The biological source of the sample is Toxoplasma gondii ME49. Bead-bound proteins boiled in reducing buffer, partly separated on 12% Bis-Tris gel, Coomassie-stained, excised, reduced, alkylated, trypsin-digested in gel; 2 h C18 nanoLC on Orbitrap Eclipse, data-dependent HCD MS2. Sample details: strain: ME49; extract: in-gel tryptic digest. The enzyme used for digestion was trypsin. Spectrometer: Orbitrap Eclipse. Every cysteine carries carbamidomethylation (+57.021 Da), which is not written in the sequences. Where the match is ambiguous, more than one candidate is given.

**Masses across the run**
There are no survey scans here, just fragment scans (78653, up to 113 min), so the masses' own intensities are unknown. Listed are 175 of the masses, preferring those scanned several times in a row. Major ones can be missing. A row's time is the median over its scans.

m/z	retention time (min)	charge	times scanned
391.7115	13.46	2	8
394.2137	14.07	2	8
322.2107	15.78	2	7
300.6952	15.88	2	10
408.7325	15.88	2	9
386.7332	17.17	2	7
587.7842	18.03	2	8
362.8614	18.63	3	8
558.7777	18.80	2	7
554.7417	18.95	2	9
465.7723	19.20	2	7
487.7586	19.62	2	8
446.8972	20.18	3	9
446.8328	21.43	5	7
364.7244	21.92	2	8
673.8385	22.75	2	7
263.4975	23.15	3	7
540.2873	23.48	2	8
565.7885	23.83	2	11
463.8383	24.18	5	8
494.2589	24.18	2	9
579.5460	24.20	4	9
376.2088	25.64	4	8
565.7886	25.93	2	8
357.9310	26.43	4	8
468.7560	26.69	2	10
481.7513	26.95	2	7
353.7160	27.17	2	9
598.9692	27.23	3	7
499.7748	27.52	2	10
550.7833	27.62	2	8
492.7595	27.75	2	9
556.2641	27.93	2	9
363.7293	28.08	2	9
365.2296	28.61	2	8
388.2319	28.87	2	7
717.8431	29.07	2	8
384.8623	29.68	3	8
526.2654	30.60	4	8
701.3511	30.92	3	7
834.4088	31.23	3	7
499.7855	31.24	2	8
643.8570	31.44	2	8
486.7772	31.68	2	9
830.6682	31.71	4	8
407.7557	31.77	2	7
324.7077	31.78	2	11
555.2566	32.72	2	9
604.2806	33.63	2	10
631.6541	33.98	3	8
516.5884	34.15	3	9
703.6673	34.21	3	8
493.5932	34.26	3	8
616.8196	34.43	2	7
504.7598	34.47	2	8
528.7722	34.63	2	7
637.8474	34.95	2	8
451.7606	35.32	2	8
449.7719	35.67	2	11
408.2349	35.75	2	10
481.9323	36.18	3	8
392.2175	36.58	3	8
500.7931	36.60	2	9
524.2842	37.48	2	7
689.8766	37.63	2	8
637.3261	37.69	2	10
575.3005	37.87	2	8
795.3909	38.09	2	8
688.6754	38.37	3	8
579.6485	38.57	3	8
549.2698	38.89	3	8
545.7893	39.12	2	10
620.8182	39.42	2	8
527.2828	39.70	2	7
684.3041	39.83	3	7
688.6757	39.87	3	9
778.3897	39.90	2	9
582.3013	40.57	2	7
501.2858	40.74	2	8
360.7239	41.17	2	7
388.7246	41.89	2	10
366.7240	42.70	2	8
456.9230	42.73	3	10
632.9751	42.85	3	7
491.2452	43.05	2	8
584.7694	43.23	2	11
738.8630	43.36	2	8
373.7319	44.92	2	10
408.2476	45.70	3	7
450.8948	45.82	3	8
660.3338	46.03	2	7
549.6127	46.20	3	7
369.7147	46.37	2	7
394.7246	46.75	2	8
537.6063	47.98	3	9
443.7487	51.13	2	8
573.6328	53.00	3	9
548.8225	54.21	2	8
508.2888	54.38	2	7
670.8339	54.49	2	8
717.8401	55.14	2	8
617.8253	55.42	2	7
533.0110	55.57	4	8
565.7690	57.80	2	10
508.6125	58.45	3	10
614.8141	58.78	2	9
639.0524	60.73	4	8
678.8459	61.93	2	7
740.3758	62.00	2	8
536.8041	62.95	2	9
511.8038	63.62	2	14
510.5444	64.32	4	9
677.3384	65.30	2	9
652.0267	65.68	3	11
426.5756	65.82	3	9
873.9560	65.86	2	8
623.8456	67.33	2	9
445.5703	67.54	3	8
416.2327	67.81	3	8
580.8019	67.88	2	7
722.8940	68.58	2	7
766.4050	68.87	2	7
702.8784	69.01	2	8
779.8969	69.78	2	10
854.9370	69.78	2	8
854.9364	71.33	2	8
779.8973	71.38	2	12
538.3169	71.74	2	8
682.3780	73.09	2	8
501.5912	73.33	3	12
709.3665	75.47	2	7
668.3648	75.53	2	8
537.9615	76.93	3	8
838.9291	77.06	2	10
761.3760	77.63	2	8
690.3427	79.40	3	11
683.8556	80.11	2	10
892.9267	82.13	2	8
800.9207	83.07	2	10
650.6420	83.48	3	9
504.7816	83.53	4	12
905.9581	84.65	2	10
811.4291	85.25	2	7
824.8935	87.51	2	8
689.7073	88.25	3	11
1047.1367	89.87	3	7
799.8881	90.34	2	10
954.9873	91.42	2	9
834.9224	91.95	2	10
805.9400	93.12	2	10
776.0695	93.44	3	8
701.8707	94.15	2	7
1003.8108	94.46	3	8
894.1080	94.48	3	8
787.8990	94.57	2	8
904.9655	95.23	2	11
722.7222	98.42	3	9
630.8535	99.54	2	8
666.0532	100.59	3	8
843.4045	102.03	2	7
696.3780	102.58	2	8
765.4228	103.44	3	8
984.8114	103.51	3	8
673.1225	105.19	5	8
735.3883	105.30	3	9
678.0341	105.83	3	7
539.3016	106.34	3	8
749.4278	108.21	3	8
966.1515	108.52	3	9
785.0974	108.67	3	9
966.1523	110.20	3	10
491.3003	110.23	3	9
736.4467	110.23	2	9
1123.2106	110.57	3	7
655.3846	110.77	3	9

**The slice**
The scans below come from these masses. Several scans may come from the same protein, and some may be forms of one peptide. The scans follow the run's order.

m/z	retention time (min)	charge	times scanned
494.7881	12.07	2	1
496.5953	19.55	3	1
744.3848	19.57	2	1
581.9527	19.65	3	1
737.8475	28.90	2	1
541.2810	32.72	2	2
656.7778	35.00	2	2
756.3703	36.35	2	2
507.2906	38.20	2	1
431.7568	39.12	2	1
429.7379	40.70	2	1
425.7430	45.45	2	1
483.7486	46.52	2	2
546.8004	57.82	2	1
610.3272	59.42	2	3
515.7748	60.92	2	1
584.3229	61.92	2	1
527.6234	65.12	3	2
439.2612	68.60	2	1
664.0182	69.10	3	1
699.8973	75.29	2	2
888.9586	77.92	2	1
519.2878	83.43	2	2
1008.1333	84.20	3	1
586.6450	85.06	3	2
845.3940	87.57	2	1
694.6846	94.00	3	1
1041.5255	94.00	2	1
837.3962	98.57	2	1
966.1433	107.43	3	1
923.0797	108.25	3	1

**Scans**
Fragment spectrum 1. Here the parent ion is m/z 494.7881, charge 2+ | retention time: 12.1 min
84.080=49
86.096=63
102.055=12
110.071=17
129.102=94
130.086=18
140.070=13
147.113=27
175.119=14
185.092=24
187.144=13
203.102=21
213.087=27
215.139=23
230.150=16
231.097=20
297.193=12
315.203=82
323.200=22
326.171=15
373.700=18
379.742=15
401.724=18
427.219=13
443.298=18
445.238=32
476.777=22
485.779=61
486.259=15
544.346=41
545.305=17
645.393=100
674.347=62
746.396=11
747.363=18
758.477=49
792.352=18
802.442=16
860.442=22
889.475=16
Fragment ions: 147.113 = y1 +K, 315.203 = y3 +PA, 443.298 = y4 +K, 544.346 = y5 +T, 645.393 = y6 +T, 323.200 = y6++, 758.477 = y7 +L, 379.742 = y7++, 231.097 = b2 +ET, 129.102 = y1-H2O, 130.086 = y1-NH3, 297.193 = y3-H2O, 213.087 = b2-H2O, 326.171 = b3-H2O, 427.219 = b4-H2O, 102.055 = a1, 203.102 = a2, 485.779 = p-H2O++, 187.144 = internal-TL-CO, 215.139 = internal-TL, 230.150 = internal-TK, 84.080 = immonium K-NH3, 86.096 = immonium L/I
Call: ETLTTKPAK (99%)
From: DNA topoisomerase 2 (TGME49_312230, S8ERM4)

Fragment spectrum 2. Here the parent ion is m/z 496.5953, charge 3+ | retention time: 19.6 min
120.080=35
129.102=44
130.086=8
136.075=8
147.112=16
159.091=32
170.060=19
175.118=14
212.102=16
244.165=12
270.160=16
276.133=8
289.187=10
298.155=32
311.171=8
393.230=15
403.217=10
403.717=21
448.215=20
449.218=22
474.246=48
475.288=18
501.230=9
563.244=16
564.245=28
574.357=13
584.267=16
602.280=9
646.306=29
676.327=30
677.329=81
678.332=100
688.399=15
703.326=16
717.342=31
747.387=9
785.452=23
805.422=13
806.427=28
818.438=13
Fragment ions: 147.112 = y1 +K, 289.187 = y3 +AA, 475.288 = y5 +SV, 574.357 = y6 +V, 688.399 = y7 +N, 785.452 = y8 +P, 393.230 = y8++, 501.230 = b5, 602.280 = b6 +T, 703.326 = b7 +T, 129.102 = y1-H2O, 130.086 = y1-NH3, 584.267 = b6-H2O
Call: KGDAETTPNVSVAAK (99%)
From: DNA topoisomerase 2 (TGME49_312230, S8ERM4)

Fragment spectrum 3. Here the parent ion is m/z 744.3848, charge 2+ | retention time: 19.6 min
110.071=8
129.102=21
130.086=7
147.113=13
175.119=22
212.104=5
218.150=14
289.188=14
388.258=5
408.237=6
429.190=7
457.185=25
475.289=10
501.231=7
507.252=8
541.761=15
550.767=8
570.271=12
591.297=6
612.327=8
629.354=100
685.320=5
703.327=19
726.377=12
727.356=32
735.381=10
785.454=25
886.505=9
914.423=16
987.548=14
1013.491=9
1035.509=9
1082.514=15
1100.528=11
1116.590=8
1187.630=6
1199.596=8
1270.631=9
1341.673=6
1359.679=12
The same neutral mass as scan 2, at another charge and at about the same time. The peaks in common include that scan's b5, b7, y1, y3, y5 and y8.
Fragment ions: 147.113 = y1 +K, 218.150 = y2 +A, 289.188 = y3 +A, 388.258 = y4 +V, 475.289 = y5 +S, 785.454 = y8 +PNV, 886.505 = y9 +T, 987.548 = y10 +T, 1116.590 = y11 +E, 1187.630 = y12 +A, 1359.679 = y14 +GD, 501.231 = b5, 703.327 = b7 +TT, 914.423 = b9 +PN, 1013.491 = b10 +V, 507.252 = b10++, 1100.528 = b11 +S, 550.767 = b11++, 1199.596 = b12 +V, 1270.631 = b13 +A, 1341.673 = b14 +A, 129.102 = y1-H2O, 130.086 = y1-NH3, 685.320 = b7-H2O, 1082.514 = b11-H2O, 541.761 = b11-H2O++, 591.297 = b12-H2O++, 735.381 = p-H2O++, 212.104 = internal-PN
Call: KGDAETTPNVSVAAK (90%)
From: DNA topoisomerase 2 (TGME49_312230, S8ERM4)

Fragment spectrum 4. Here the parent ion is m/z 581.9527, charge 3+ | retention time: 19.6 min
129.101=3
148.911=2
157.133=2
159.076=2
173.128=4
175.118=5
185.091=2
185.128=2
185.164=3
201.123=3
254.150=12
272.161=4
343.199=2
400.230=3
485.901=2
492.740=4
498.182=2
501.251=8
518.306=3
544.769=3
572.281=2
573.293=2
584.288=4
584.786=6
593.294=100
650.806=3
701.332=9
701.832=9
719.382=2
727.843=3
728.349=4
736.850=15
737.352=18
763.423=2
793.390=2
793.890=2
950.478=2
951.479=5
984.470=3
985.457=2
Fragment ions: 175.118 = y1 +R, 400.230 = y3 +PQ, 501.251 = y8++, 544.769 = y9++ +S, 593.294 = y10++ +P, 650.806 = y11++ +D, 701.332 = y12++ +T, 736.850 = y13++ +A, 793.390 = y14++ +I, 159.076 = b2 +AS, 272.161 = b3 +I, 343.199 = b4 +A, 984.470 = y8-NH3, 492.740 = y8-NH3++, 584.288 = y10-H2O++, 584.786 = y10-NH3++, 727.843 = y13-H2O++, 254.150 = b3-H2O, 157.133 = internal-IA-CO, 173.128 = internal-SI-CO, 185.091 = internal-PS, 185.128 = internal-IA, 201.123 = internal-SI, 701.832 = y12++ isotope, 728.349 = y13-H2O++ isotope, 737.352 = y13++ isotope, 793.890 = y14++ isotope
Call: ASIATDPSPCSTRPQR (99%)
From: DNA topoisomerase 2 (TGME49_312230, S8ERM4)

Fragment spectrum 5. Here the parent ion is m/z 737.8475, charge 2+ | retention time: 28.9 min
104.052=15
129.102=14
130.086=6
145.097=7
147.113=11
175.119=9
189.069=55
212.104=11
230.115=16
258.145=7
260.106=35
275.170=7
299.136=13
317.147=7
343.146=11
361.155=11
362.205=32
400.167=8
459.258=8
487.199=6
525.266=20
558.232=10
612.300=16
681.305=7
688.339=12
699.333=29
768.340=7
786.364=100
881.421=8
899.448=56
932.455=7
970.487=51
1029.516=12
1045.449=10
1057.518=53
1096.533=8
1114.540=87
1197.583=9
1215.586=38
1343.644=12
Fragment ions: 147.113 = y1 +K, 275.170 = y2 +Q, 362.205 = y3 +S, 525.266 = y4 +Y, 612.300 = y5 +S, 699.333 = y6 +S, 786.364 = y7 +S, 899.448 = y8 +L, 970.487 = y9 +A, 1057.518 = y10 +S, 1114.540 = y11 +G, 1215.586 = y12 +T, 1343.644 = y14 +GA, 189.069 = b2 +MG, 260.106 = b3 +A, 361.155 = b4 +T, 129.102 = y1-H2O, 130.086 = y1-NH3, 258.145 = y2-NH3, 1096.533 = y11-H2O, 1197.583 = y12-H2O, 343.146 = b4-H2O, 400.167 = b5-H2O, 487.199 = b6-H2O, 558.232 = b7-H2O, 212.104 = internal-GAT-H2O, 230.115 = internal-GAT, 317.147 = internal-ATGS, 104.052 = immonium M
Call: MGATGSALSSSYSQK (99%)
From: DNA topoisomerase 2 (TGME49_312230, S8ERM4)

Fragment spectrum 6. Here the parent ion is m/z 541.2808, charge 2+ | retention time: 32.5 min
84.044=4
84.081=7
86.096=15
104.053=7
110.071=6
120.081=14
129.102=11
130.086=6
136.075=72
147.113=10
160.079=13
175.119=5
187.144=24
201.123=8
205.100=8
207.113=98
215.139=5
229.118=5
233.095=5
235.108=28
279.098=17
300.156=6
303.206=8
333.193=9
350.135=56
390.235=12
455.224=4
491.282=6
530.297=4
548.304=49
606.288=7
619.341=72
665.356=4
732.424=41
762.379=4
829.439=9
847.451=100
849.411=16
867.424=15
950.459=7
Fragment ions: 147.113 = y1 +K, 303.206 = y3 +GV, 390.235 = y4 +S, 491.282 = y5 +T, 548.304 = y6 +G, 619.341 = y7 +A, 732.424 = y8 +L, 847.451 = y9 +D, 235.108 = b2 +AY, 350.135 = b3 +D, 129.102 = y1-H2O, 130.086 = y1-NH3, 530.297 = y6-H2O, 829.439 = y9-H2O, 207.113 = a2, 201.123 = internal-DL-CO, 229.118 = internal-DL, 279.098 = internal-YD, 300.156 = internal-DLA, 84.081 = immonium K-NH3, 86.096 = immonium L/I, 136.075 = immonium Y
Call: AYDLAGTSGVK (99%)
From: DNA topoisomerase 2 (TGME49_312230, S8ERM4)

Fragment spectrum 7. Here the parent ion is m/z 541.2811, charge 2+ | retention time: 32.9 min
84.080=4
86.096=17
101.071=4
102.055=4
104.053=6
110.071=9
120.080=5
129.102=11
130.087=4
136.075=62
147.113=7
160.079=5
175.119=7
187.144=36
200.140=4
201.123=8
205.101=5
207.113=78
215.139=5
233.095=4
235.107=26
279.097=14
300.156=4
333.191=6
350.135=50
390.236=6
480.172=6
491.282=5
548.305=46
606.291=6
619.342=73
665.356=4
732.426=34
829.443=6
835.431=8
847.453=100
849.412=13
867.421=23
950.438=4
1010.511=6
Same precursor as scan 6 and at about the same time. Shared peaks include scan 6's b3, y1, y4, y5, y6, y7, y8 and y9.
Fragment ions: 147.113 = y1 +K, 390.236 = y4 +SGV, 491.282 = y5 +T, 548.305 = y6 +G, 619.342 = y7 +A, 732.426 = y8 +L, 847.453 = y9 +D, 1010.511 = y10 +Y, 235.107 = b2 +AY, 350.135 = b3 +D, 129.102 = y1-H2O, 130.087 = y1-NH3, 829.443 = y9-H2O, 207.113 = a2, 279.097 = internal-YD, 300.156 = internal-DLA, 84.080 = immonium K-NH3, 86.096 = immonium L/I, 136.075 = immonium Y
Call: AYDLAGTSGVK (99%)
From: DNA topoisomerase 2 (TGME49_312230, S8ERM4)

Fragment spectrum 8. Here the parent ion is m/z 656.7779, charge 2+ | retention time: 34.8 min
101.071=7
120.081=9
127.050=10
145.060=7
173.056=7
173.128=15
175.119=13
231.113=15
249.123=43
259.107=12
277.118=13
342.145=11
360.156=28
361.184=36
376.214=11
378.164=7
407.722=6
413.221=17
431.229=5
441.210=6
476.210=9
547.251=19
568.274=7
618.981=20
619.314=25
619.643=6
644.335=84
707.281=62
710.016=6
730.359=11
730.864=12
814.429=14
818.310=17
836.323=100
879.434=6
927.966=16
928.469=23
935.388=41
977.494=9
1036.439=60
Fragment ions: 175.119 = y1 +R, 361.184 = y3 +GE, 476.210 = y4 +D, 547.251 = y5 +A, 707.281 = y6 +C, 836.323 = y7 +E, 935.388 = y8 +V, 1036.439 = y9 +T, 277.118 = b2 +EF, 378.164 = b3 +T, 818.310 = y7-H2O, 259.107 = b2-H2O, 360.156 = b3-H2O, 249.123 = a2, 145.060 = internal-DG-CO, 173.056 = internal-DG, 120.081 = immonium F
Call: EFTVECADGER (99%)
From: DNA topoisomerase 2 (TGME49_312230, S8ERM4)

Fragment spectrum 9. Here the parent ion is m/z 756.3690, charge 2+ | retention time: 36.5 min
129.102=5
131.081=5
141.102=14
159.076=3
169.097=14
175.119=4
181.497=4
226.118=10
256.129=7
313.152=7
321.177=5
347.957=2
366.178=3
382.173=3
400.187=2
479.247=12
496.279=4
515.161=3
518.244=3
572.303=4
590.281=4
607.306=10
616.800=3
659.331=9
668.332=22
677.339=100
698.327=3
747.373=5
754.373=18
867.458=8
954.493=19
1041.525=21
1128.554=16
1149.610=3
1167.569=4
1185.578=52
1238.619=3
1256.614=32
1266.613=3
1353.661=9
Fragment ions: 321.177 = y3 +SSK, 479.247 = y5 +GT, 607.306 = y6 +Q, 754.373 = y7 +F, 867.458 = y8 +L, 954.493 = y9 +S, 1041.525 = y10 +S, 1128.554 = y11 +S, 1185.578 = y12 +G, 1256.614 = y13 +A, 1353.661 = y14 +P, 677.339 = y14++, 159.076 = b2 +SA, 256.129 = b3 +P, 129.102 = y1-H2O, 590.281 = y6-NH3, 1167.569 = y12-H2O, 668.332 = y14-H2O++, 366.178 = b5-H2O, 131.081 = a2, 747.373 = p-H2O++, 141.102 = internal-AP-CO, 169.097 = internal-AP, 226.118 = internal-PAG, 313.152 = internal-PAGS
Call: SAPAGSSSLFQGTSSK (99%)
From: DNA topoisomerase 2 (TGME49_312230, S8ERM4)

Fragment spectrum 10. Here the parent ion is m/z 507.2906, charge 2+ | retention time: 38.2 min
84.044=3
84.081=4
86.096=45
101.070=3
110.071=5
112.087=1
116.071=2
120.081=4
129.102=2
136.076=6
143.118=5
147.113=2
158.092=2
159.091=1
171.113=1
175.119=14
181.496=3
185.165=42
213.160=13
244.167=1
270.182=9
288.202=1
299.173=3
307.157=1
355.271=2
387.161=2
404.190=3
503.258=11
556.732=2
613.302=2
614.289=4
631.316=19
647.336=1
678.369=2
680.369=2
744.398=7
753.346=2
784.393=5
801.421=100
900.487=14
Fragment ions: 175.119 = y1 +R, 404.190 = y3 +ND, 503.258 = y4 +V, 631.316 = y5 +Q, 744.398 = y6 +L, 801.421 = y7 +G, 900.487 = y8 +V, 213.160 = b2 +IV, 270.182 = b3 +G, 158.092 = y1-NH3, 387.161 = y3-NH3, 613.302 = y5-H2O, 614.289 = y5-NH3, 307.157 = y5-H2O++, 784.393 = y7-NH3, 185.165 = a2, 143.118 = internal-GL-CO, 171.113 = internal-GL, 299.173 = internal-GLQ, 84.044 = immonium Q-NH3, 86.096 = immonium L/I, 101.070 = immonium Q, 112.087 = immonium R-NH3
Call: IVGLQVNDR (99%)
From: DNA topoisomerase 2 (TGME49_312230, S8ERM4)

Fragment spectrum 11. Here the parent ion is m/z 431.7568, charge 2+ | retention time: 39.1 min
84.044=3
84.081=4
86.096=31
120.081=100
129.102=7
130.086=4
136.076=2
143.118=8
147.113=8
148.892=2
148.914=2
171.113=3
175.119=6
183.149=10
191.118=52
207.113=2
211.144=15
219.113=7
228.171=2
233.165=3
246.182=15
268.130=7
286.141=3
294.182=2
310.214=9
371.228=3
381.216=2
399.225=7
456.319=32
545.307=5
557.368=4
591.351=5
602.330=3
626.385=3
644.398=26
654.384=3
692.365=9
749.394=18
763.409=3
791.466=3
Fragment ions: 147.113 = y1 +K, 246.182 = y2 +V, 456.319 = y4 +PI, 557.368 = y5 +T, 644.398 = y6 +S, 791.466 = y7 +F, 219.113 = b2 +AF, 129.102 = y1-H2O, 130.086 = y1-NH3, 228.171 = y2-H2O, 626.385 = y6-H2O, 191.118 = a2, 183.149 = internal-PI-CO, 211.144 = internal-PI, 268.130 = internal-STP-H2O, 286.141 = internal-STP, 310.214 = internal-PIV, 399.225 = internal-STPI, 84.081 = immonium K-NH3, 86.096 = immonium L/I, 120.081 = immonium F
Call: AFSTPIVK (99%)
From: DNA topoisomerase 2 (TGME49_312230, S8ERM4)

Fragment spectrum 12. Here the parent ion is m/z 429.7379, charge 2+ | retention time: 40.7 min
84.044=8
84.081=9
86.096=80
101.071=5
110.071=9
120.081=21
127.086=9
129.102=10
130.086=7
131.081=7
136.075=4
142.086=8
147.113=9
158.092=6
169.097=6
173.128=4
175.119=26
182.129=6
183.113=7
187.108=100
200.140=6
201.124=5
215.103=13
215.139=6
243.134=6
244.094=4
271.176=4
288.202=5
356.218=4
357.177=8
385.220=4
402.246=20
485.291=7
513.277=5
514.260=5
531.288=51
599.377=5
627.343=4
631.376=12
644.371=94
Fragment ions: 175.119 = y1 +R, 288.202 = y2 +L, 402.246 = y3 +N, 531.288 = y4 +E, 644.371 = y5 +I, 215.103 = b2 +DV, 158.092 = y1-NH3, 271.176 = y2-NH3, 385.220 = y3-NH3, 513.277 = y4-H2O, 514.260 = y4-NH3, 627.343 = y5-NH3, 187.108 = a2, 215.139 = internal-IE-CO, 243.134 = internal-IE, 244.094 = internal-EN, 357.177 = internal-IEN, 84.044 = immonium E-H2O, 86.096 = immonium L/I
Call: DVIENLR (99%)
From: DNA topoisomerase 2 (TGME49_312230, S8ERM4)

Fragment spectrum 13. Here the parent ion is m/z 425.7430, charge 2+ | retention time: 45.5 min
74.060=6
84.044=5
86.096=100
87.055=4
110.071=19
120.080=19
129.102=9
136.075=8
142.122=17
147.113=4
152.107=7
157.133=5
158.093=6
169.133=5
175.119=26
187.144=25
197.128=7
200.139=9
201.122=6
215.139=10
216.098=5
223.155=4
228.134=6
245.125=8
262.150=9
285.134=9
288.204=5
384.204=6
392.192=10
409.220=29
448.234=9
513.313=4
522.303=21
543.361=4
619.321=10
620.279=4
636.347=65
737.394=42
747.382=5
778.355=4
Fragment ions: 175.119 = y1 +R, 262.150 = y2 +S, 409.220 = y3 +F, 522.303 = y4 +I, 636.347 = y5 +N, 737.394 = y6 +T, 215.139 = b2 +LT, 158.093 = y1-NH3, 245.125 = y2-NH3, 392.192 = y3-NH3, 619.321 = y5-NH3, 197.128 = b2-H2O, 187.144 = a2, 200.139 = internal-NI-CO, 216.098 = internal-TN, 228.134 = internal-NI, 74.060 = immonium T, 86.096 = immonium L/I, 87.055 = immonium N, 120.080 = immonium F
Call: LTNIFSR (99%)
From: DNA topoisomerase 2 (TGME49_312230, S8ERM4)

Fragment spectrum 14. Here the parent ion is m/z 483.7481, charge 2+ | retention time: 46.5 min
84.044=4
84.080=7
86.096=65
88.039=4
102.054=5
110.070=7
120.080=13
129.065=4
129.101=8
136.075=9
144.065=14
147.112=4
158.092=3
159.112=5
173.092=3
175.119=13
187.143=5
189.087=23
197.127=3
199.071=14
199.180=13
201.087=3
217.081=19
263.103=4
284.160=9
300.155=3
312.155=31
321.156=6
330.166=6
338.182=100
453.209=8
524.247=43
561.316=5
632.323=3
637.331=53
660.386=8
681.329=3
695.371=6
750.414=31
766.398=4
Fragment ions: 175.119 = y1 +R, 338.182 = y2 +Y, 453.209 = y3 +D, 524.247 = y4 +A, 637.331 = y5 +I, 750.414 = y6 +L, 217.081 = b2 +DT, 330.166 = b3 +L, 158.092 = y1-NH3, 321.156 = y2-NH3, 199.071 = b2-H2O, 312.155 = b3-H2O, 88.039 = a1, 189.087 = a2, 300.155 = internal-IAD, 86.096 = immonium L/I, 136.075 = immonium Y
Call: DTLIADYR (99%)
From: DNA topoisomerase 2 (TGME49_312230, S8ERM4)

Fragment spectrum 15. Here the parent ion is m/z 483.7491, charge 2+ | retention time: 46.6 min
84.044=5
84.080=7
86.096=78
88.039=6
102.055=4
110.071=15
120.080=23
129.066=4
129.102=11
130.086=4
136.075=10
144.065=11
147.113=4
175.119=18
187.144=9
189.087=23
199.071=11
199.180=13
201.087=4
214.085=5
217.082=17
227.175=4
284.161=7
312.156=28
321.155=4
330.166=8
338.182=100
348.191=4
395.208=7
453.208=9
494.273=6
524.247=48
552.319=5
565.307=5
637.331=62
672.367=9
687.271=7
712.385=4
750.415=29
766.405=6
The same precursor as scan 14 and at about the same time. Recurring here: scan 14's b2, b3, y1, y2, y3, y4, y5 and y6.
Fragment ions: 175.119 = y1 +R, 338.182 = y2 +Y, 453.208 = y3 +D, 524.247 = y4 +A, 637.331 = y5 +I, 750.415 = y6 +L, 217.082 = b2 +DT, 330.166 = b3 +L, 321.155 = y2-NH3, 199.071 = b2-H2O, 312.156 = b3-H2O, 88.039 = a1, 189.087 = a2, 199.180 = internal-LI-CO, 227.175 = internal-LI, 86.096 = immonium L/I, 136.075 = immonium Y
Call: DTLIADYR (99%)
From: DNA topoisomerase 2 (TGME49_312230, S8ERM4)

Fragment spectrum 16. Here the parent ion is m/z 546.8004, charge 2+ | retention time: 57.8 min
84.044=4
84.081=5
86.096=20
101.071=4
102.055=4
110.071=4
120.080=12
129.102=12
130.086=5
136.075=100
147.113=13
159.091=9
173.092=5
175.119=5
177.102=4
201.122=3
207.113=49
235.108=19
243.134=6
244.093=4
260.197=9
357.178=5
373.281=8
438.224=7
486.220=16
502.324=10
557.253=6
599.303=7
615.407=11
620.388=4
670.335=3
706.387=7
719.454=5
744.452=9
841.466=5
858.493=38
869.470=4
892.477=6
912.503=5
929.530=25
Fragment ions: 147.113 = y1 +K, 260.197 = y2 +I, 373.281 = y3 +I, 502.324 = y4 +E, 615.407 = y5 +L, 744.452 = y6 +E, 858.493 = y7 +N, 929.530 = y8 +A, 235.108 = b2 +YA, 129.102 = y1-H2O, 130.086 = y1-NH3, 841.466 = y7-NH3, 912.503 = y8-NH3, 207.113 = a2, 243.134 = internal-EL, 244.093 = internal-NE, 357.178 = internal-NEL, 486.220 = internal-NELE, 84.044 = immonium E-H2O, 84.081 = immonium K-NH3, 86.096 = immonium L/I, 102.055 = immonium E, 136.075 = immonium Y
Call: YANELEIIK (99%)
From: DNA topoisomerase 2 (TGME49_312230, S8ERM4)

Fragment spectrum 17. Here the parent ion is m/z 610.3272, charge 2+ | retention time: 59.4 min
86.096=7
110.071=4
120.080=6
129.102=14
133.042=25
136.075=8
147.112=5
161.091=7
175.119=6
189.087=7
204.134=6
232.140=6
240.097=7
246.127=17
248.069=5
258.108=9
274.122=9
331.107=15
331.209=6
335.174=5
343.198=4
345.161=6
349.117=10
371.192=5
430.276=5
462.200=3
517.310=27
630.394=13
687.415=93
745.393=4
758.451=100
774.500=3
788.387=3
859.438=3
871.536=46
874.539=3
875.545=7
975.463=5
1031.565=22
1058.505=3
Fragment ions: 175.119 = y1 +R, 232.140 = y2 +G, 331.209 = y3 +V, 430.276 = y4 +V, 517.310 = y5 +S, 630.394 = y6 +L, 687.415 = y7 +G, 758.451 = y8 +A, 871.536 = y9 +L, 1031.565 = y10 +C, 189.087 = b2 +TS, 349.117 = b3 +C, 462.200 = b4 +L, 331.107 = b3-H2O, 161.091 = a2, 246.127 = internal-CL-CO, 248.069 = internal-SC, 274.122 = internal-CL, 343.198 = internal-SVVG, 345.161 = internal-CLA, 86.096 = immonium L/I, 133.042 = immonium C(cam)
Call: TSCLAGLSVVGR (99%)
From: DNA topoisomerase 2 (TGME49_312230, S8ERM4)

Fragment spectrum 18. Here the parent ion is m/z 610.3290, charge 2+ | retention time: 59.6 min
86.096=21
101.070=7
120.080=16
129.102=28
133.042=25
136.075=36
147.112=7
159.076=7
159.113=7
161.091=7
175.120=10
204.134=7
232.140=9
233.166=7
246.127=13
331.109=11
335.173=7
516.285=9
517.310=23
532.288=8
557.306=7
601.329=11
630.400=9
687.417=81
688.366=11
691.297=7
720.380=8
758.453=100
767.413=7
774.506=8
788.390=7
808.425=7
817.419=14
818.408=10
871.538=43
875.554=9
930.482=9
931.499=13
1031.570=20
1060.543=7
Same precursor as scan 17 and at about the same time. Recurring here: scan 17's y1, y2, y5, y6, y7, y8, y9 and y10.
Fragment ions: 175.120 = y1 +R, 232.140 = y2 +G, 517.310 = y5 +SVV, 630.400 = y6 +L, 687.417 = y7 +G, 758.453 = y8 +A, 871.538 = y9 +L, 1031.570 = y10 +C, 516.285 = y10++, 331.109 = b3-H2O, 161.091 = a2, 601.329 = p-H2O++, 86.096 = immonium L/I, 133.042 = immonium C(cam)
Call: TSCLAGLSVVGR (99%)
From: DNA topoisomerase 2 (TGME49_312230, S8ERM4)

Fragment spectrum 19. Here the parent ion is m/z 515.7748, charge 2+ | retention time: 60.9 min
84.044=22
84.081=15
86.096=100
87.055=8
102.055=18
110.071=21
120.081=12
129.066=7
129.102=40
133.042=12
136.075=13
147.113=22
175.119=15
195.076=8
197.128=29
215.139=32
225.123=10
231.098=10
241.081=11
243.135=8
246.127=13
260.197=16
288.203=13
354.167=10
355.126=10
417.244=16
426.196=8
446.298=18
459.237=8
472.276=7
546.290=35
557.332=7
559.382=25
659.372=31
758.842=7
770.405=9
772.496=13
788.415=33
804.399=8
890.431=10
Fragment ions: 175.119 = y1 +R, 288.203 = y2 +L, 417.244 = y3 +E, 546.290 = y4 +E, 659.372 = y5 +L, 788.415 = y6 +E, 243.135 = b2 +EL, 770.405 = y6-H2O, 225.123 = b2-H2O, 354.167 = b3-H2O, 102.055 = a1, 215.139 = a2, 84.044 = immonium E-H2O, 86.096 = immonium L/I
Call: ELELEELR (99%)
From: DNA topoisomerase 2 (TGME49_312230, S8ERM4)

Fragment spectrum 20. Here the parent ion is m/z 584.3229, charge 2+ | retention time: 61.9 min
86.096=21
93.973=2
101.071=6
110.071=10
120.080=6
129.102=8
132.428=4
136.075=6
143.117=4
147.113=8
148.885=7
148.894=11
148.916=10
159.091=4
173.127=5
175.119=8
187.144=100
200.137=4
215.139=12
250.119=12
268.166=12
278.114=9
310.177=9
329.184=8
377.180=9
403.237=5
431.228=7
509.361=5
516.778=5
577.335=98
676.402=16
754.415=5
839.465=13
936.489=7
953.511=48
Fragment ions: 147.113 = y1 +K, 310.177 = y2 +Y, 577.335 = y5 +PGL, 676.402 = y6 +V, 839.465 = y7 +Y, 953.511 = y8 +N, 215.139 = b2 +TI, 329.184 = b3 +N, 129.102 = y1-H2O, 936.489 = y8-NH3, 187.144 = a2, 250.119 = internal-NY-CO, 268.166 = internal-PGL, 278.114 = internal-NY, 377.180 = internal-NYV, 431.228 = internal-PGLY, 86.096 = immonium L/I, 136.075 = immonium Y
Call: TINYVPGLYK (99%)
From: DNA topoisomerase 2 (TGME49_312230, S8ERM4)

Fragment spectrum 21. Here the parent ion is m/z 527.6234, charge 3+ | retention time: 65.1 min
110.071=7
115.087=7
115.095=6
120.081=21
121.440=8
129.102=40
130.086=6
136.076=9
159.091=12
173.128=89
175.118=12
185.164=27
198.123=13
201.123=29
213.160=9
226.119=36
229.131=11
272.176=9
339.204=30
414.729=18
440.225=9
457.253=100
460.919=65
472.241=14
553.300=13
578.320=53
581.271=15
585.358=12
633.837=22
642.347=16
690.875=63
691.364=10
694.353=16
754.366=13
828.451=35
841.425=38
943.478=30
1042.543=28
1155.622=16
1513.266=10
Fragment ions: 175.118 = y1 +R, 457.253 = y4 +PGQ, 229.131 = y4++, 828.451 = y7 +GWK, 414.729 = y7++, 943.478 = y8 +D, 472.241 = y8++, 1042.543 = y9 +V, 1155.622 = y10 +L, 578.320 = y10++, 642.347 = y11++ +Q, 690.875 = y12++ +P, 460.919 = y12+++, 201.123 = b2 +SI, 440.225 = y4-NH3, 633.837 = y11-NH3++, 173.128 = a2, 185.164 = internal-LV-CO, 198.123 = internal-PQ-CO, 213.160 = internal-LV, 226.119 = internal-PQ, 339.204 = internal-IPQ, 553.300 = internal-PQLVD, 159.091 = immonium W
Call: SIPQLVDGWKPGQR (99%)
From: DNA topoisomerase 2 (TGME49_312230, S8ERM4)

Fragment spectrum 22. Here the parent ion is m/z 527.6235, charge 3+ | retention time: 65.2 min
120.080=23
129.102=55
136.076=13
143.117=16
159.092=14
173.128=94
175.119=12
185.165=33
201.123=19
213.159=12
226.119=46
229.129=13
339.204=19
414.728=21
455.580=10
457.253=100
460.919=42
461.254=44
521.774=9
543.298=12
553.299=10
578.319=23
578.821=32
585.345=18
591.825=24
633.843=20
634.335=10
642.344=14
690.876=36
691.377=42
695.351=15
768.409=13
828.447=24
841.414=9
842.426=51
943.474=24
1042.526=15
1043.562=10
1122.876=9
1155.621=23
The same precursor as scan 21 and at about the same time. Recurring here: scan 21's y7++, y8, y9, y10, y10++, y11++, y12++ and y12+++.
Fragment ions: 175.119 = y1 +R, 457.253 = y4 +PGQ, 229.129 = y4++, 585.345 = y5 +K, 828.447 = y7 +GW, 414.728 = y7++, 943.474 = y8 +D, 1042.526 = y9 +V, 521.774 = y9++, 1155.621 = y10 +L, 578.319 = y10++, 642.344 = y11++ +Q, 690.876 = y12++ +P, 460.919 = y12+++, 201.123 = b2 +SI, 633.843 = y11-NH3++, 695.351 = b13-NH3++, 173.128 = a2, 185.165 = internal-LV-CO, 213.159 = internal-LV, 226.119 = internal-PQ, 339.204 = internal-IPQ, 553.299 = internal-PQLVD, 159.092 = immonium W, 461.254 = y12+++ isotope, 578.821 = y10++ isotope, 691.377 = y12++ isotope
Call: SIPQLVDGWKPGQR (99%)
From: DNA topoisomerase 2 (TGME49_312230, S8ERM4)

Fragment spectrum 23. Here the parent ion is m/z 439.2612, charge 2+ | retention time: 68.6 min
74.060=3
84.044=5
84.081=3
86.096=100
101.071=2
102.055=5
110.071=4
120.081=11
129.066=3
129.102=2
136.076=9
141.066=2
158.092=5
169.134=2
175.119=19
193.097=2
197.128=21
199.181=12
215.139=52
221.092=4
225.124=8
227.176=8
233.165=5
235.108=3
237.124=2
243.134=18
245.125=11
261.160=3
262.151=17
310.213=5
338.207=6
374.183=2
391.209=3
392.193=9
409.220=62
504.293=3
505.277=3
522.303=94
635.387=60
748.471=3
Fragment ions: 175.119 = y1 +R, 262.151 = y2 +S, 409.220 = y3 +F, 522.303 = y4 +L, 635.387 = y5 +I, 748.471 = y6 +L, 243.134 = b2 +EL, 158.092 = y1-NH3, 245.125 = y2-NH3, 391.209 = y3-H2O, 392.193 = y3-NH3, 504.293 = y4-H2O, 505.277 = y4-NH3, 225.124 = b2-H2O, 338.207 = b3-H2O, 102.055 = a1, 215.139 = a2, 199.181 = internal-LI-CO, 227.176 = internal-LI, 233.165 = internal-LF-CO, 235.108 = internal-FS, 261.160 = internal-LF, 84.044 = immonium E-H2O, 86.096 = immonium L/I, 120.081 = immonium F
Call: ELILFSR (99%)
From: DNA topoisomerase 2 (TGME49_312230, S8ERM4)

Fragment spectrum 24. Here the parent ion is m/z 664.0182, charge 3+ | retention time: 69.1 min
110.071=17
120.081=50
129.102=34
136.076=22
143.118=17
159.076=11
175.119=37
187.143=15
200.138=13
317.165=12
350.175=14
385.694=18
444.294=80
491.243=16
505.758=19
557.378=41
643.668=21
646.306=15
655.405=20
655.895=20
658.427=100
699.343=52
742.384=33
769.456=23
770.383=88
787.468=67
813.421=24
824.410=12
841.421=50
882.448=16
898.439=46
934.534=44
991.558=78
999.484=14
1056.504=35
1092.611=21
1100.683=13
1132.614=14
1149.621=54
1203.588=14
Fragment ions: 175.119 = y1 +R, 444.294 = y4 +GLV, 557.378 = y5 +I, 658.427 = y6 +T, 787.468 = y7 +E, 934.534 = y8 +F, 991.558 = y9 +G, 1092.611 = y10 +T, 1149.621 = y11 +G, 699.343 = b6, 350.175 = b6++, 770.383 = b7 +A, 385.694 = b7++, 841.421 = b8 +A, 898.439 = b9 +G, 999.484 = b10 +T, 1056.504 = b11 +G, 1203.588 = b12 +F, 769.456 = y7-H2O, 491.243 = b10-H2O++, 742.384 = a7, 813.421 = a8, 159.076 = internal-GT, 120.081 = immonium F
Call: GRIEENAAGTGFETIGLVR (99%)
From: DNA topoisomerase 2 (TGME49_312230, S8ERM4)

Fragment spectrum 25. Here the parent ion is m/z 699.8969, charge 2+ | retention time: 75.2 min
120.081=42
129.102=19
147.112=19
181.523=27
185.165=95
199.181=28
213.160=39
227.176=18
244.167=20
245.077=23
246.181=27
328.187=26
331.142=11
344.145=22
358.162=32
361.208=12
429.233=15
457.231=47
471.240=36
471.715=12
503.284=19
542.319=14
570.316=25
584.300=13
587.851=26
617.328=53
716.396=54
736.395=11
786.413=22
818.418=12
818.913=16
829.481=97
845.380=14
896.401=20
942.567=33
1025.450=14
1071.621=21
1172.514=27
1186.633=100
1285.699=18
Fragment ions: 147.112 = y1 +K, 246.181 = y2 +V, 361.208 = y3 +D, 503.284 = y5 +AA, 617.328 = y6 +N, 716.396 = y7 +V, 829.481 = y8 +L, 942.567 = y9 +I, 1071.621 = y10 +E, 1186.633 = y11 +D, 1285.699 = y12 +V, 213.160 = b2 +IV, 328.187 = b3 +D, 457.231 = b4 +E, 570.316 = b5 +I, 129.102 = y1-H2O, 185.165 = a2, 429.233 = a4, 542.319 = a5, 199.181 = internal-IL-CO, 227.176 = internal-IL, 245.077 = internal-DE, 344.145 = internal-VDE, 358.162 = internal-DEI
Call: IVDEILVNAADVK (99%)
From: DNA topoisomerase 2 (TGME49_312230, S8ERM4)

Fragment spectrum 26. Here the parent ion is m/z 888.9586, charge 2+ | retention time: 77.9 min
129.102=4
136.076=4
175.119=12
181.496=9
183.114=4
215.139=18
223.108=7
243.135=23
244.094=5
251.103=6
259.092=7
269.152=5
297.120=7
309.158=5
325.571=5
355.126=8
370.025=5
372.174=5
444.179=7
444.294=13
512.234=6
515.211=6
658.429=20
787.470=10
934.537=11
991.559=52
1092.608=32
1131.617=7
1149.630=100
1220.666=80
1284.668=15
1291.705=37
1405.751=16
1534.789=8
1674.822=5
Compared with scan 24, the neutral mass is about 213.13 Da lighter. The peaks in common include scan 24's y1, y4, y6, y7, y8, y9, y10 and y11.
Fragment ions: 175.119 = y1 +R, 444.294 = y4 +GLV, 658.429 = y6 +TI, 787.470 = y7 +E, 934.537 = y8 +F, 991.559 = y9 +G, 1092.608 = y10 +T, 1149.630 = y11 +G, 1220.666 = y12 +A, 1291.705 = y13 +A, 1405.751 = y14 +N, 1534.789 = y15 +E, 243.135 = b2 +IE, 372.174 = b3 +E, 1131.617 = y11-H2O, 215.139 = a2, 244.094 = internal-EN, 259.092 = internal-EE
Call: IEENAAGTGFETIGLVR (99%)
From: DNA topoisomerase 2 (TGME49_312230, S8ERM4)

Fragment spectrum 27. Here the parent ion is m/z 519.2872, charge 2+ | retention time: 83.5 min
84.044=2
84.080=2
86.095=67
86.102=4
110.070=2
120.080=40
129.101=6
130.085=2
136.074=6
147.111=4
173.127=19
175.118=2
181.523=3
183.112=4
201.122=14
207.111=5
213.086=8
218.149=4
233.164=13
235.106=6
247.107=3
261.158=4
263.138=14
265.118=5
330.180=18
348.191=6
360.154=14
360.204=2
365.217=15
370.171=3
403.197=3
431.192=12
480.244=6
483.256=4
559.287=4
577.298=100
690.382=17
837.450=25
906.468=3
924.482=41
Fragment ions: 147.111 = y1 +K, 218.149 = y2 +A, 365.217 = y3 +F, 480.244 = y4 +D, 577.298 = y5 +P, 690.382 = y6 +I, 837.450 = y7 +F, 924.482 = y8 +S, 201.122 = b2 +IS, 348.191 = b3 +F, 129.101 = y1-H2O, 130.085 = y1-NH3, 559.287 = y5-H2O, 906.468 = y8-H2O, 183.112 = b2-H2O, 330.180 = b3-H2O, 173.127 = a2, 207.111 = internal-SF-CO, 213.086 = internal-PD, 233.164 = internal-FI-CO, 235.106 = internal-SF, 261.158 = internal-FI, 360.154 = internal-PDF, 431.192 = internal-PDFA, 84.080 = immonium K-NH3, 86.095 = immonium L/I, 120.080 = immonium F
Call: ISFIPDFAK (99%)
From: DNA topoisomerase 2 (TGME49_312230, S8ERM4)

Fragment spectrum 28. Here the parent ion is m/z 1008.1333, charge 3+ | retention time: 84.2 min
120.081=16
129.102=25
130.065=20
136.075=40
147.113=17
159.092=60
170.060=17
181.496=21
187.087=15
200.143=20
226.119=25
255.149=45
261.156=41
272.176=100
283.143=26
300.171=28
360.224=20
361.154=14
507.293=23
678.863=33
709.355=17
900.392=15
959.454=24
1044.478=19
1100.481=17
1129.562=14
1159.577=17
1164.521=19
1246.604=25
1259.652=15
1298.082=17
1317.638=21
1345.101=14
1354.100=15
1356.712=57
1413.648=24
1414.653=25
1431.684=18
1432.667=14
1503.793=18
Fragment ions: 147.113 = y1 +K, 261.156 = y2 +N, 360.224 = y3 +V, 507.293 = y4 +F, 709.355 = y6 +SD, 959.454 = y8 +SY, 1159.577 = y10 +SL, 1246.604 = y11 +S, 1317.638 = y12 +A, 1431.684 = y13 +N, 1044.478 = y19++, 1298.082 = y23++, 300.171 = b2 +WL, 129.102 = y1-H2O, 1413.648 = y13-H2O, 1414.653 = y13-NH3, 1100.481 = y20-NH3++, 1164.521 = y21-NH3++, 272.176 = a2, 120.081 = immonium F, 136.075 = immonium Y, 159.092 = immonium W
Call: WLQSYQEGTFVDHNASSLSYSDFVNK (99%)
From: DNA topoisomerase 2 (TGME49_312230, S8ERM4)

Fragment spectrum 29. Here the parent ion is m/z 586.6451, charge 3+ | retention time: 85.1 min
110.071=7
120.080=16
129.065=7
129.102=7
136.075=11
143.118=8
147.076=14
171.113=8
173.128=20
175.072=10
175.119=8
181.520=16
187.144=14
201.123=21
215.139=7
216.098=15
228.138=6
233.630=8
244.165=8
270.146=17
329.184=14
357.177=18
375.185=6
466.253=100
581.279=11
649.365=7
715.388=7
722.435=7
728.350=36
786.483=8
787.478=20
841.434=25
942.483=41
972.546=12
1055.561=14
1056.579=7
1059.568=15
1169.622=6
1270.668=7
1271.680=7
Fragment ions: 175.119 = y1 +R, 466.253 = y4 +PHG, 233.630 = y4++, 581.279 = y5 +D, 728.350 = y6 +F, 841.434 = y7 +L, 942.483 = y8 +T, 1055.561 = y9 +L, 1270.668 = y11 +TN, 175.072 = b2 +SS, 375.185 = b4 +LS, 270.146 = b3-H2O, 357.177 = b4-H2O, 147.076 = a2, 173.128 = internal-SL-CO, 187.144 = internal-IT-CO, 201.123 = internal-SL, 215.139 = internal-IT, 216.098 = internal-TN, 329.184 = internal-ITN, 110.071 = immonium H, 120.080 = immonium F, 1271.680 = y11 isotope
Call: SSLSITNLTLFDPHGR (99%)
From: DNA topoisomerase 2 (TGME49_312230, S8ERM4)

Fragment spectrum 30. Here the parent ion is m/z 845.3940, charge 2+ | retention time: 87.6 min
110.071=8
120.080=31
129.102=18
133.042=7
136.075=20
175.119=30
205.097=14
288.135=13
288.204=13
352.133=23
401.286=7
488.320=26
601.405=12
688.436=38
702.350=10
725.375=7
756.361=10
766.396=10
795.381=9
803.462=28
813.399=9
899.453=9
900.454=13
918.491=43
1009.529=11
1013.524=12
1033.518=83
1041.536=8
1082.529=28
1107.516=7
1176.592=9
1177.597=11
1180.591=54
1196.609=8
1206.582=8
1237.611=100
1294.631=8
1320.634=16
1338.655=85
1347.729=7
Fragment ions: 175.119 = y1 +R, 288.204 = y2 +L, 401.286 = y3 +L, 488.320 = y4 +S, 601.405 = y5 +L, 688.436 = y6 +S, 803.462 = y7 +D, 918.491 = y8 +D, 1033.518 = y9 +D, 1180.591 = y10 +F, 1237.611 = y11 +G, 1338.655 = y12 +T, 205.097 = b2 +FG, 352.133 = b3 +M(ox), 1320.634 = y12-H2O, 288.135 = b3-CH4SO, 813.399 = p-CH4SO++, 120.080 = immonium F
Call: FGM(ox)TGFDDDSLSLLR (99%)
From: DNA topoisomerase 2 (TGME49_312230, S8ERM4)

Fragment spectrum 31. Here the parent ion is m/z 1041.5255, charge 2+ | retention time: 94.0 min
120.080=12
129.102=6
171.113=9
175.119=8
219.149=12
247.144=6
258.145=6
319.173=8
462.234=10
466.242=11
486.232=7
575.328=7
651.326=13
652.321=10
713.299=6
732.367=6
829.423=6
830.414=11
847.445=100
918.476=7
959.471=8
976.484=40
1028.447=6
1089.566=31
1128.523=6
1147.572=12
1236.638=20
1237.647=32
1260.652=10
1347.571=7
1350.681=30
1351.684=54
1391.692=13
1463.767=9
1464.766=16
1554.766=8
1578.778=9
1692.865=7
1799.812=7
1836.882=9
Fragment ions: 175.119 = y1 +R, 319.173 = y3 +GS, 466.242 = y4 +F, 651.326 = y6 +GQ, 847.445 = y8 +PV, 976.484 = y9 +E, 1089.566 = y10 +L, 1236.638 = y11 +F, 1350.681 = y12 +N, 1463.767 = y13 +L, 247.144 = b2 +FV, 732.367 = b7, 829.423 = y8-H2O, 830.414 = y8-NH3, 959.471 = y9-NH3, 219.149 = a2, 120.080 = immonium F
Call: FVGSNNLNFLEPVGQFGSR (99%)
From: DNA topoisomerase 2 (TGME49_312230, S8ERM4)

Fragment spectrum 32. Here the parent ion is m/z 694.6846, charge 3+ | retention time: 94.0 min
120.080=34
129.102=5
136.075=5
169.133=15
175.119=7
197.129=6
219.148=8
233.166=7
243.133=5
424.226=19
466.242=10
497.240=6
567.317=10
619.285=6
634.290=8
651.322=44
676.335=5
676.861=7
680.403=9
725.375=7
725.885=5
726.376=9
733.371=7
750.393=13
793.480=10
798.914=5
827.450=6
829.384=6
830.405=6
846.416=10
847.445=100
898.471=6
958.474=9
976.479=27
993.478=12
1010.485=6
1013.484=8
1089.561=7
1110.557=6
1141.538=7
Same neutral mass as scan 31, at another charge and at about the same time. Shared peaks include scan 31's y1, y4, y6, y8, y9 and y10.
Fragment ions: 175.119 = y1 +R, 466.242 = y4 +FGS, 651.322 = y6 +GQ, 750.393 = y7 +V, 847.445 = y8 +P, 424.226 = y8++, 976.479 = y9 +E, 1089.561 = y10 +L, 619.285 = b6, 846.416 = b8 +LN, 993.478 = b9 +F, 634.290 = y6-NH3, 733.371 = y7-NH3, 830.405 = y8-NH3, 958.474 = y9-H2O, 829.384 = b8-NH3, 219.148 = a2, 169.133 = internal-PV-CO, 197.129 = internal-PV, 243.133 = internal-LE, 120.080 = immonium F
Call: FVGSNNLNFLEPVGQFGSR (99%)
From: DNA topoisomerase 2 (TGME49_312230, S8ERM4)

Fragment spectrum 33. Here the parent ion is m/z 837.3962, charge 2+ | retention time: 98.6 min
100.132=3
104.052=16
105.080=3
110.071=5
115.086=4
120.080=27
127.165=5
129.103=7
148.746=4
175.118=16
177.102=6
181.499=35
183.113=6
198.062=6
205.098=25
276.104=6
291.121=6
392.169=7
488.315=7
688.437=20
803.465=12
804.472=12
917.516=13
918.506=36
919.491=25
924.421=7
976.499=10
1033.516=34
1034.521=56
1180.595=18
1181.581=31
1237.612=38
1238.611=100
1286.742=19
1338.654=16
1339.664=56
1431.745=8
Against scan 30, the neutral mass is about 16.00 Da lighter. Shared peaks include scan 30's y1, y4, y6, y7, y9, y10, y11 and y12.
Fragment ions: 175.118 = y1 +R, 488.315 = y4 +SLL, 688.437 = y6 +SL, 803.465 = y7 +D, 1033.516 = y9 +DD, 1180.595 = y10 +F, 1237.612 = y11 +G, 1338.654 = y12 +T, 205.098 = b2 +FG, 177.102 = a2, 104.052 = immonium M, 120.080 = immonium F, 804.472 = y7 isotope
Call: FGMTGFDDDSLSLLR (99%)
From: DNA topoisomerase 2 (TGME49_312230, S8ERM4)

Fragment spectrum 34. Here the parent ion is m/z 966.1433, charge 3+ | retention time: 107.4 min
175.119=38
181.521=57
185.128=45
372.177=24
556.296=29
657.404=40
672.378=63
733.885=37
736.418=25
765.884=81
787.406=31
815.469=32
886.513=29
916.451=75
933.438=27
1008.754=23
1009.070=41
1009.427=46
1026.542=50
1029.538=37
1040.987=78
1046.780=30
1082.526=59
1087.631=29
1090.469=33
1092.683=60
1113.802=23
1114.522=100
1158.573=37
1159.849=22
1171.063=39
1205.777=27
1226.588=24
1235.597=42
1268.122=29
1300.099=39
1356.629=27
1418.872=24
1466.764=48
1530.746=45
Fragment ions: 175.119 = y1 +R, 672.378 = y7, 787.406 = y8 +D, 916.451 = y9 +E, 1029.538 = y10 +I, 1158.573 = y11 +E, 1530.746 = y14 +PM(ox)K, 765.884 = y14++, 933.438 = y17++ +GYD, 1040.987 = y19++ +SQ, 1114.522 = y20++ +F, 1171.063 = y21++ +L, 1235.597 = y22++ +E, 1300.099 = y23++ +E, 1356.629 = y24++ +I, 185.128 = b2 +AL, 556.296 = b5 +IEE, 1466.764 = y14-CH4SO, 733.885 = y14-CH4SO++, 1226.588 = y22-H2O++, 372.177 = internal-IEE
Call: ALIEELFSQGYDPM(ox)KEIEDAANAGIR (99%)
From: DNA topoisomerase 2 (TGME49_312230, S8ERM4)

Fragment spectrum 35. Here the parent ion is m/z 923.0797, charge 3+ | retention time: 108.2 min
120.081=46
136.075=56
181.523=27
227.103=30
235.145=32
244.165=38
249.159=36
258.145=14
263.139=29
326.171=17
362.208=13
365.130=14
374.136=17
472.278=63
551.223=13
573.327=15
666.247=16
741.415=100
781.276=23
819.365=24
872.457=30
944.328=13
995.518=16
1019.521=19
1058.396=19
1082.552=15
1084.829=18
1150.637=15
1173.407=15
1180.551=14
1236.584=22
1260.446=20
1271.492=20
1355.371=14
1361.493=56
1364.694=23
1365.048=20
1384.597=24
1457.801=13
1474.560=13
Fragment ions: 551.223 = y4, 666.247 = y5 +D, 781.276 = y6 +D, 944.328 = y7 +Y, 1058.396 = y8 +N, 1173.407 = y9 +D, 1260.446 = y10 +S, 1361.493 = y11 +T, 1474.560 = y12 +L, 263.139 = b2 +VY, 362.208 = b3 +V, 1180.551 = b10, 235.145 = a2, 326.171 = internal-VPE, 374.136 = internal-PEM(ox), 120.081 = immonium F, 136.075 = immonium Y
Call: VYVPEM(ox)IFGQLLTSDNYDDSECR (99%)
From: DNA topoisomerase 2 (TGME49_312230, S8ERM4)

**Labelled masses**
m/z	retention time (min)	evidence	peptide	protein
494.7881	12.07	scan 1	ETLTTKPAK	DNA topoisomerase 2 (S8ERM4)
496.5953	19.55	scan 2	KGDAETTPNVSVAAK	DNA topoisomerase 2 (S8ERM4)
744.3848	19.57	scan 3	KGDAETTPNVSVAAK	DNA topoisomerase 2 (S8ERM4)
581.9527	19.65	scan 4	ASIATDPSPCSTRPQR	DNA topoisomerase 2 (S8ERM4)
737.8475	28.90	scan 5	MGATGSALSSSYSQK	DNA topoisomerase 2 (S8ERM4)
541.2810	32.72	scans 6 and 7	AYDLAGTSGVK	DNA topoisomerase 2 (S8ERM4)
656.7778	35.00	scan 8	EFTVECADGER	DNA topoisomerase 2 (S8ERM4)
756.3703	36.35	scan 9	SAPAGSSSLFQGTSSK	DNA topoisomerase 2 (S8ERM4)
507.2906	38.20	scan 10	IVGLQVNDR	DNA topoisomerase 2 (S8ERM4)
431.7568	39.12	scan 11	AFSTPIVK	DNA topoisomerase 2 (S8ERM4)
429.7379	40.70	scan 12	DVIENLR	DNA topoisomerase 2 (S8ERM4)
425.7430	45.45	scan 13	LTNIFSR	DNA topoisomerase 2 (S8ERM4)
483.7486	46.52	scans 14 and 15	DTLIADYR	DNA topoisomerase 2 (S8ERM4)
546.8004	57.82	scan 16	YANELEIIK	DNA topoisomerase 2 (S8ERM4)
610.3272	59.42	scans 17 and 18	TSCLAGLSVVGR	DNA topoisomerase 2 (S8ERM4)
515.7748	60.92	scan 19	ELELEELR	DNA topoisomerase 2 (S8ERM4)
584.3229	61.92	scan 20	TINYVPGLYK	DNA topoisomerase 2 (S8ERM4)
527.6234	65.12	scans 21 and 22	SIPQLVDGWKPGQR	DNA topoisomerase 2 (S8ERM4)
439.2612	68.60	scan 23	ELILFSR	DNA topoisomerase 2 (S8ERM4)
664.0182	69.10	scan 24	GRIEENAAGTGFETIGLVR	DNA topoisomerase 2 (S8ERM4)
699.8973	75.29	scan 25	IVDEILVNAADVK	DNA topoisomerase 2 (S8ERM4)
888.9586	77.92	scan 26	IEENAAGTGFETIGLVR	DNA topoisomerase 2 (S8ERM4)
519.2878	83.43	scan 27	ISFIPDFAK	DNA topoisomerase 2 (S8ERM4)
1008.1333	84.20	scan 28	WLQSYQEGTFVDHNASSLSYSDFVNK	DNA topoisomerase 2 (S8ERM4)
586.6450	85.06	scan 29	SSLSITNLTLFDPHGR	DNA topoisomerase 2 (S8ERM4)
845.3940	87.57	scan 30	FGM(ox)TGFDDDSLSLLR	DNA topoisomerase 2 (S8ERM4)
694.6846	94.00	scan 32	FVGSNNLNFLEPVGQFGSR	DNA topoisomerase 2 (S8ERM4)
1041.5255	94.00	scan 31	FVGSNNLNFLEPVGQFGSR	DNA topoisomerase 2 (S8ERM4)
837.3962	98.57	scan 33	FGMTGFDDDSLSLLR	DNA topoisomerase 2 (S8ERM4)
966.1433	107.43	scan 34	ALIEELFSQGYDPM(ox)KEIEDAANAGIR	DNA topoisomerase 2 (S8ERM4)
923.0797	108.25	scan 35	VYVPEM(ox)IFGQLLTSDNYDDSECR	DNA topoisomerase 2 (S8ERM4)

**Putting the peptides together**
- Scans 1, 2, 3, 4, 5, 6, 7, 8, 9, 10, 11, 12, 13, 14, 15, 16, 17, 18, 19, 20, 21, 22, 23, 24, 25, 26, 27, 28, 29, 30, 31, 32, 33, 34 and 35: 28 peptides of DNA topoisomerase 2 (TGME49_312230, S8ERM4). These scans cover residues 82-104, 156-178, 190-207, 238-261, 264-274, 443-451, 534-545, 580-588, 637-644, 728-760, 766-779, 827-845, 923-929, 949-967, 1003-1010, 1045-1060, 1064-1072, 1124-1149, 1209-1216, 1353-1368, 1375-1389, 1424-1438 and 1606-1621 of its 1657 residues.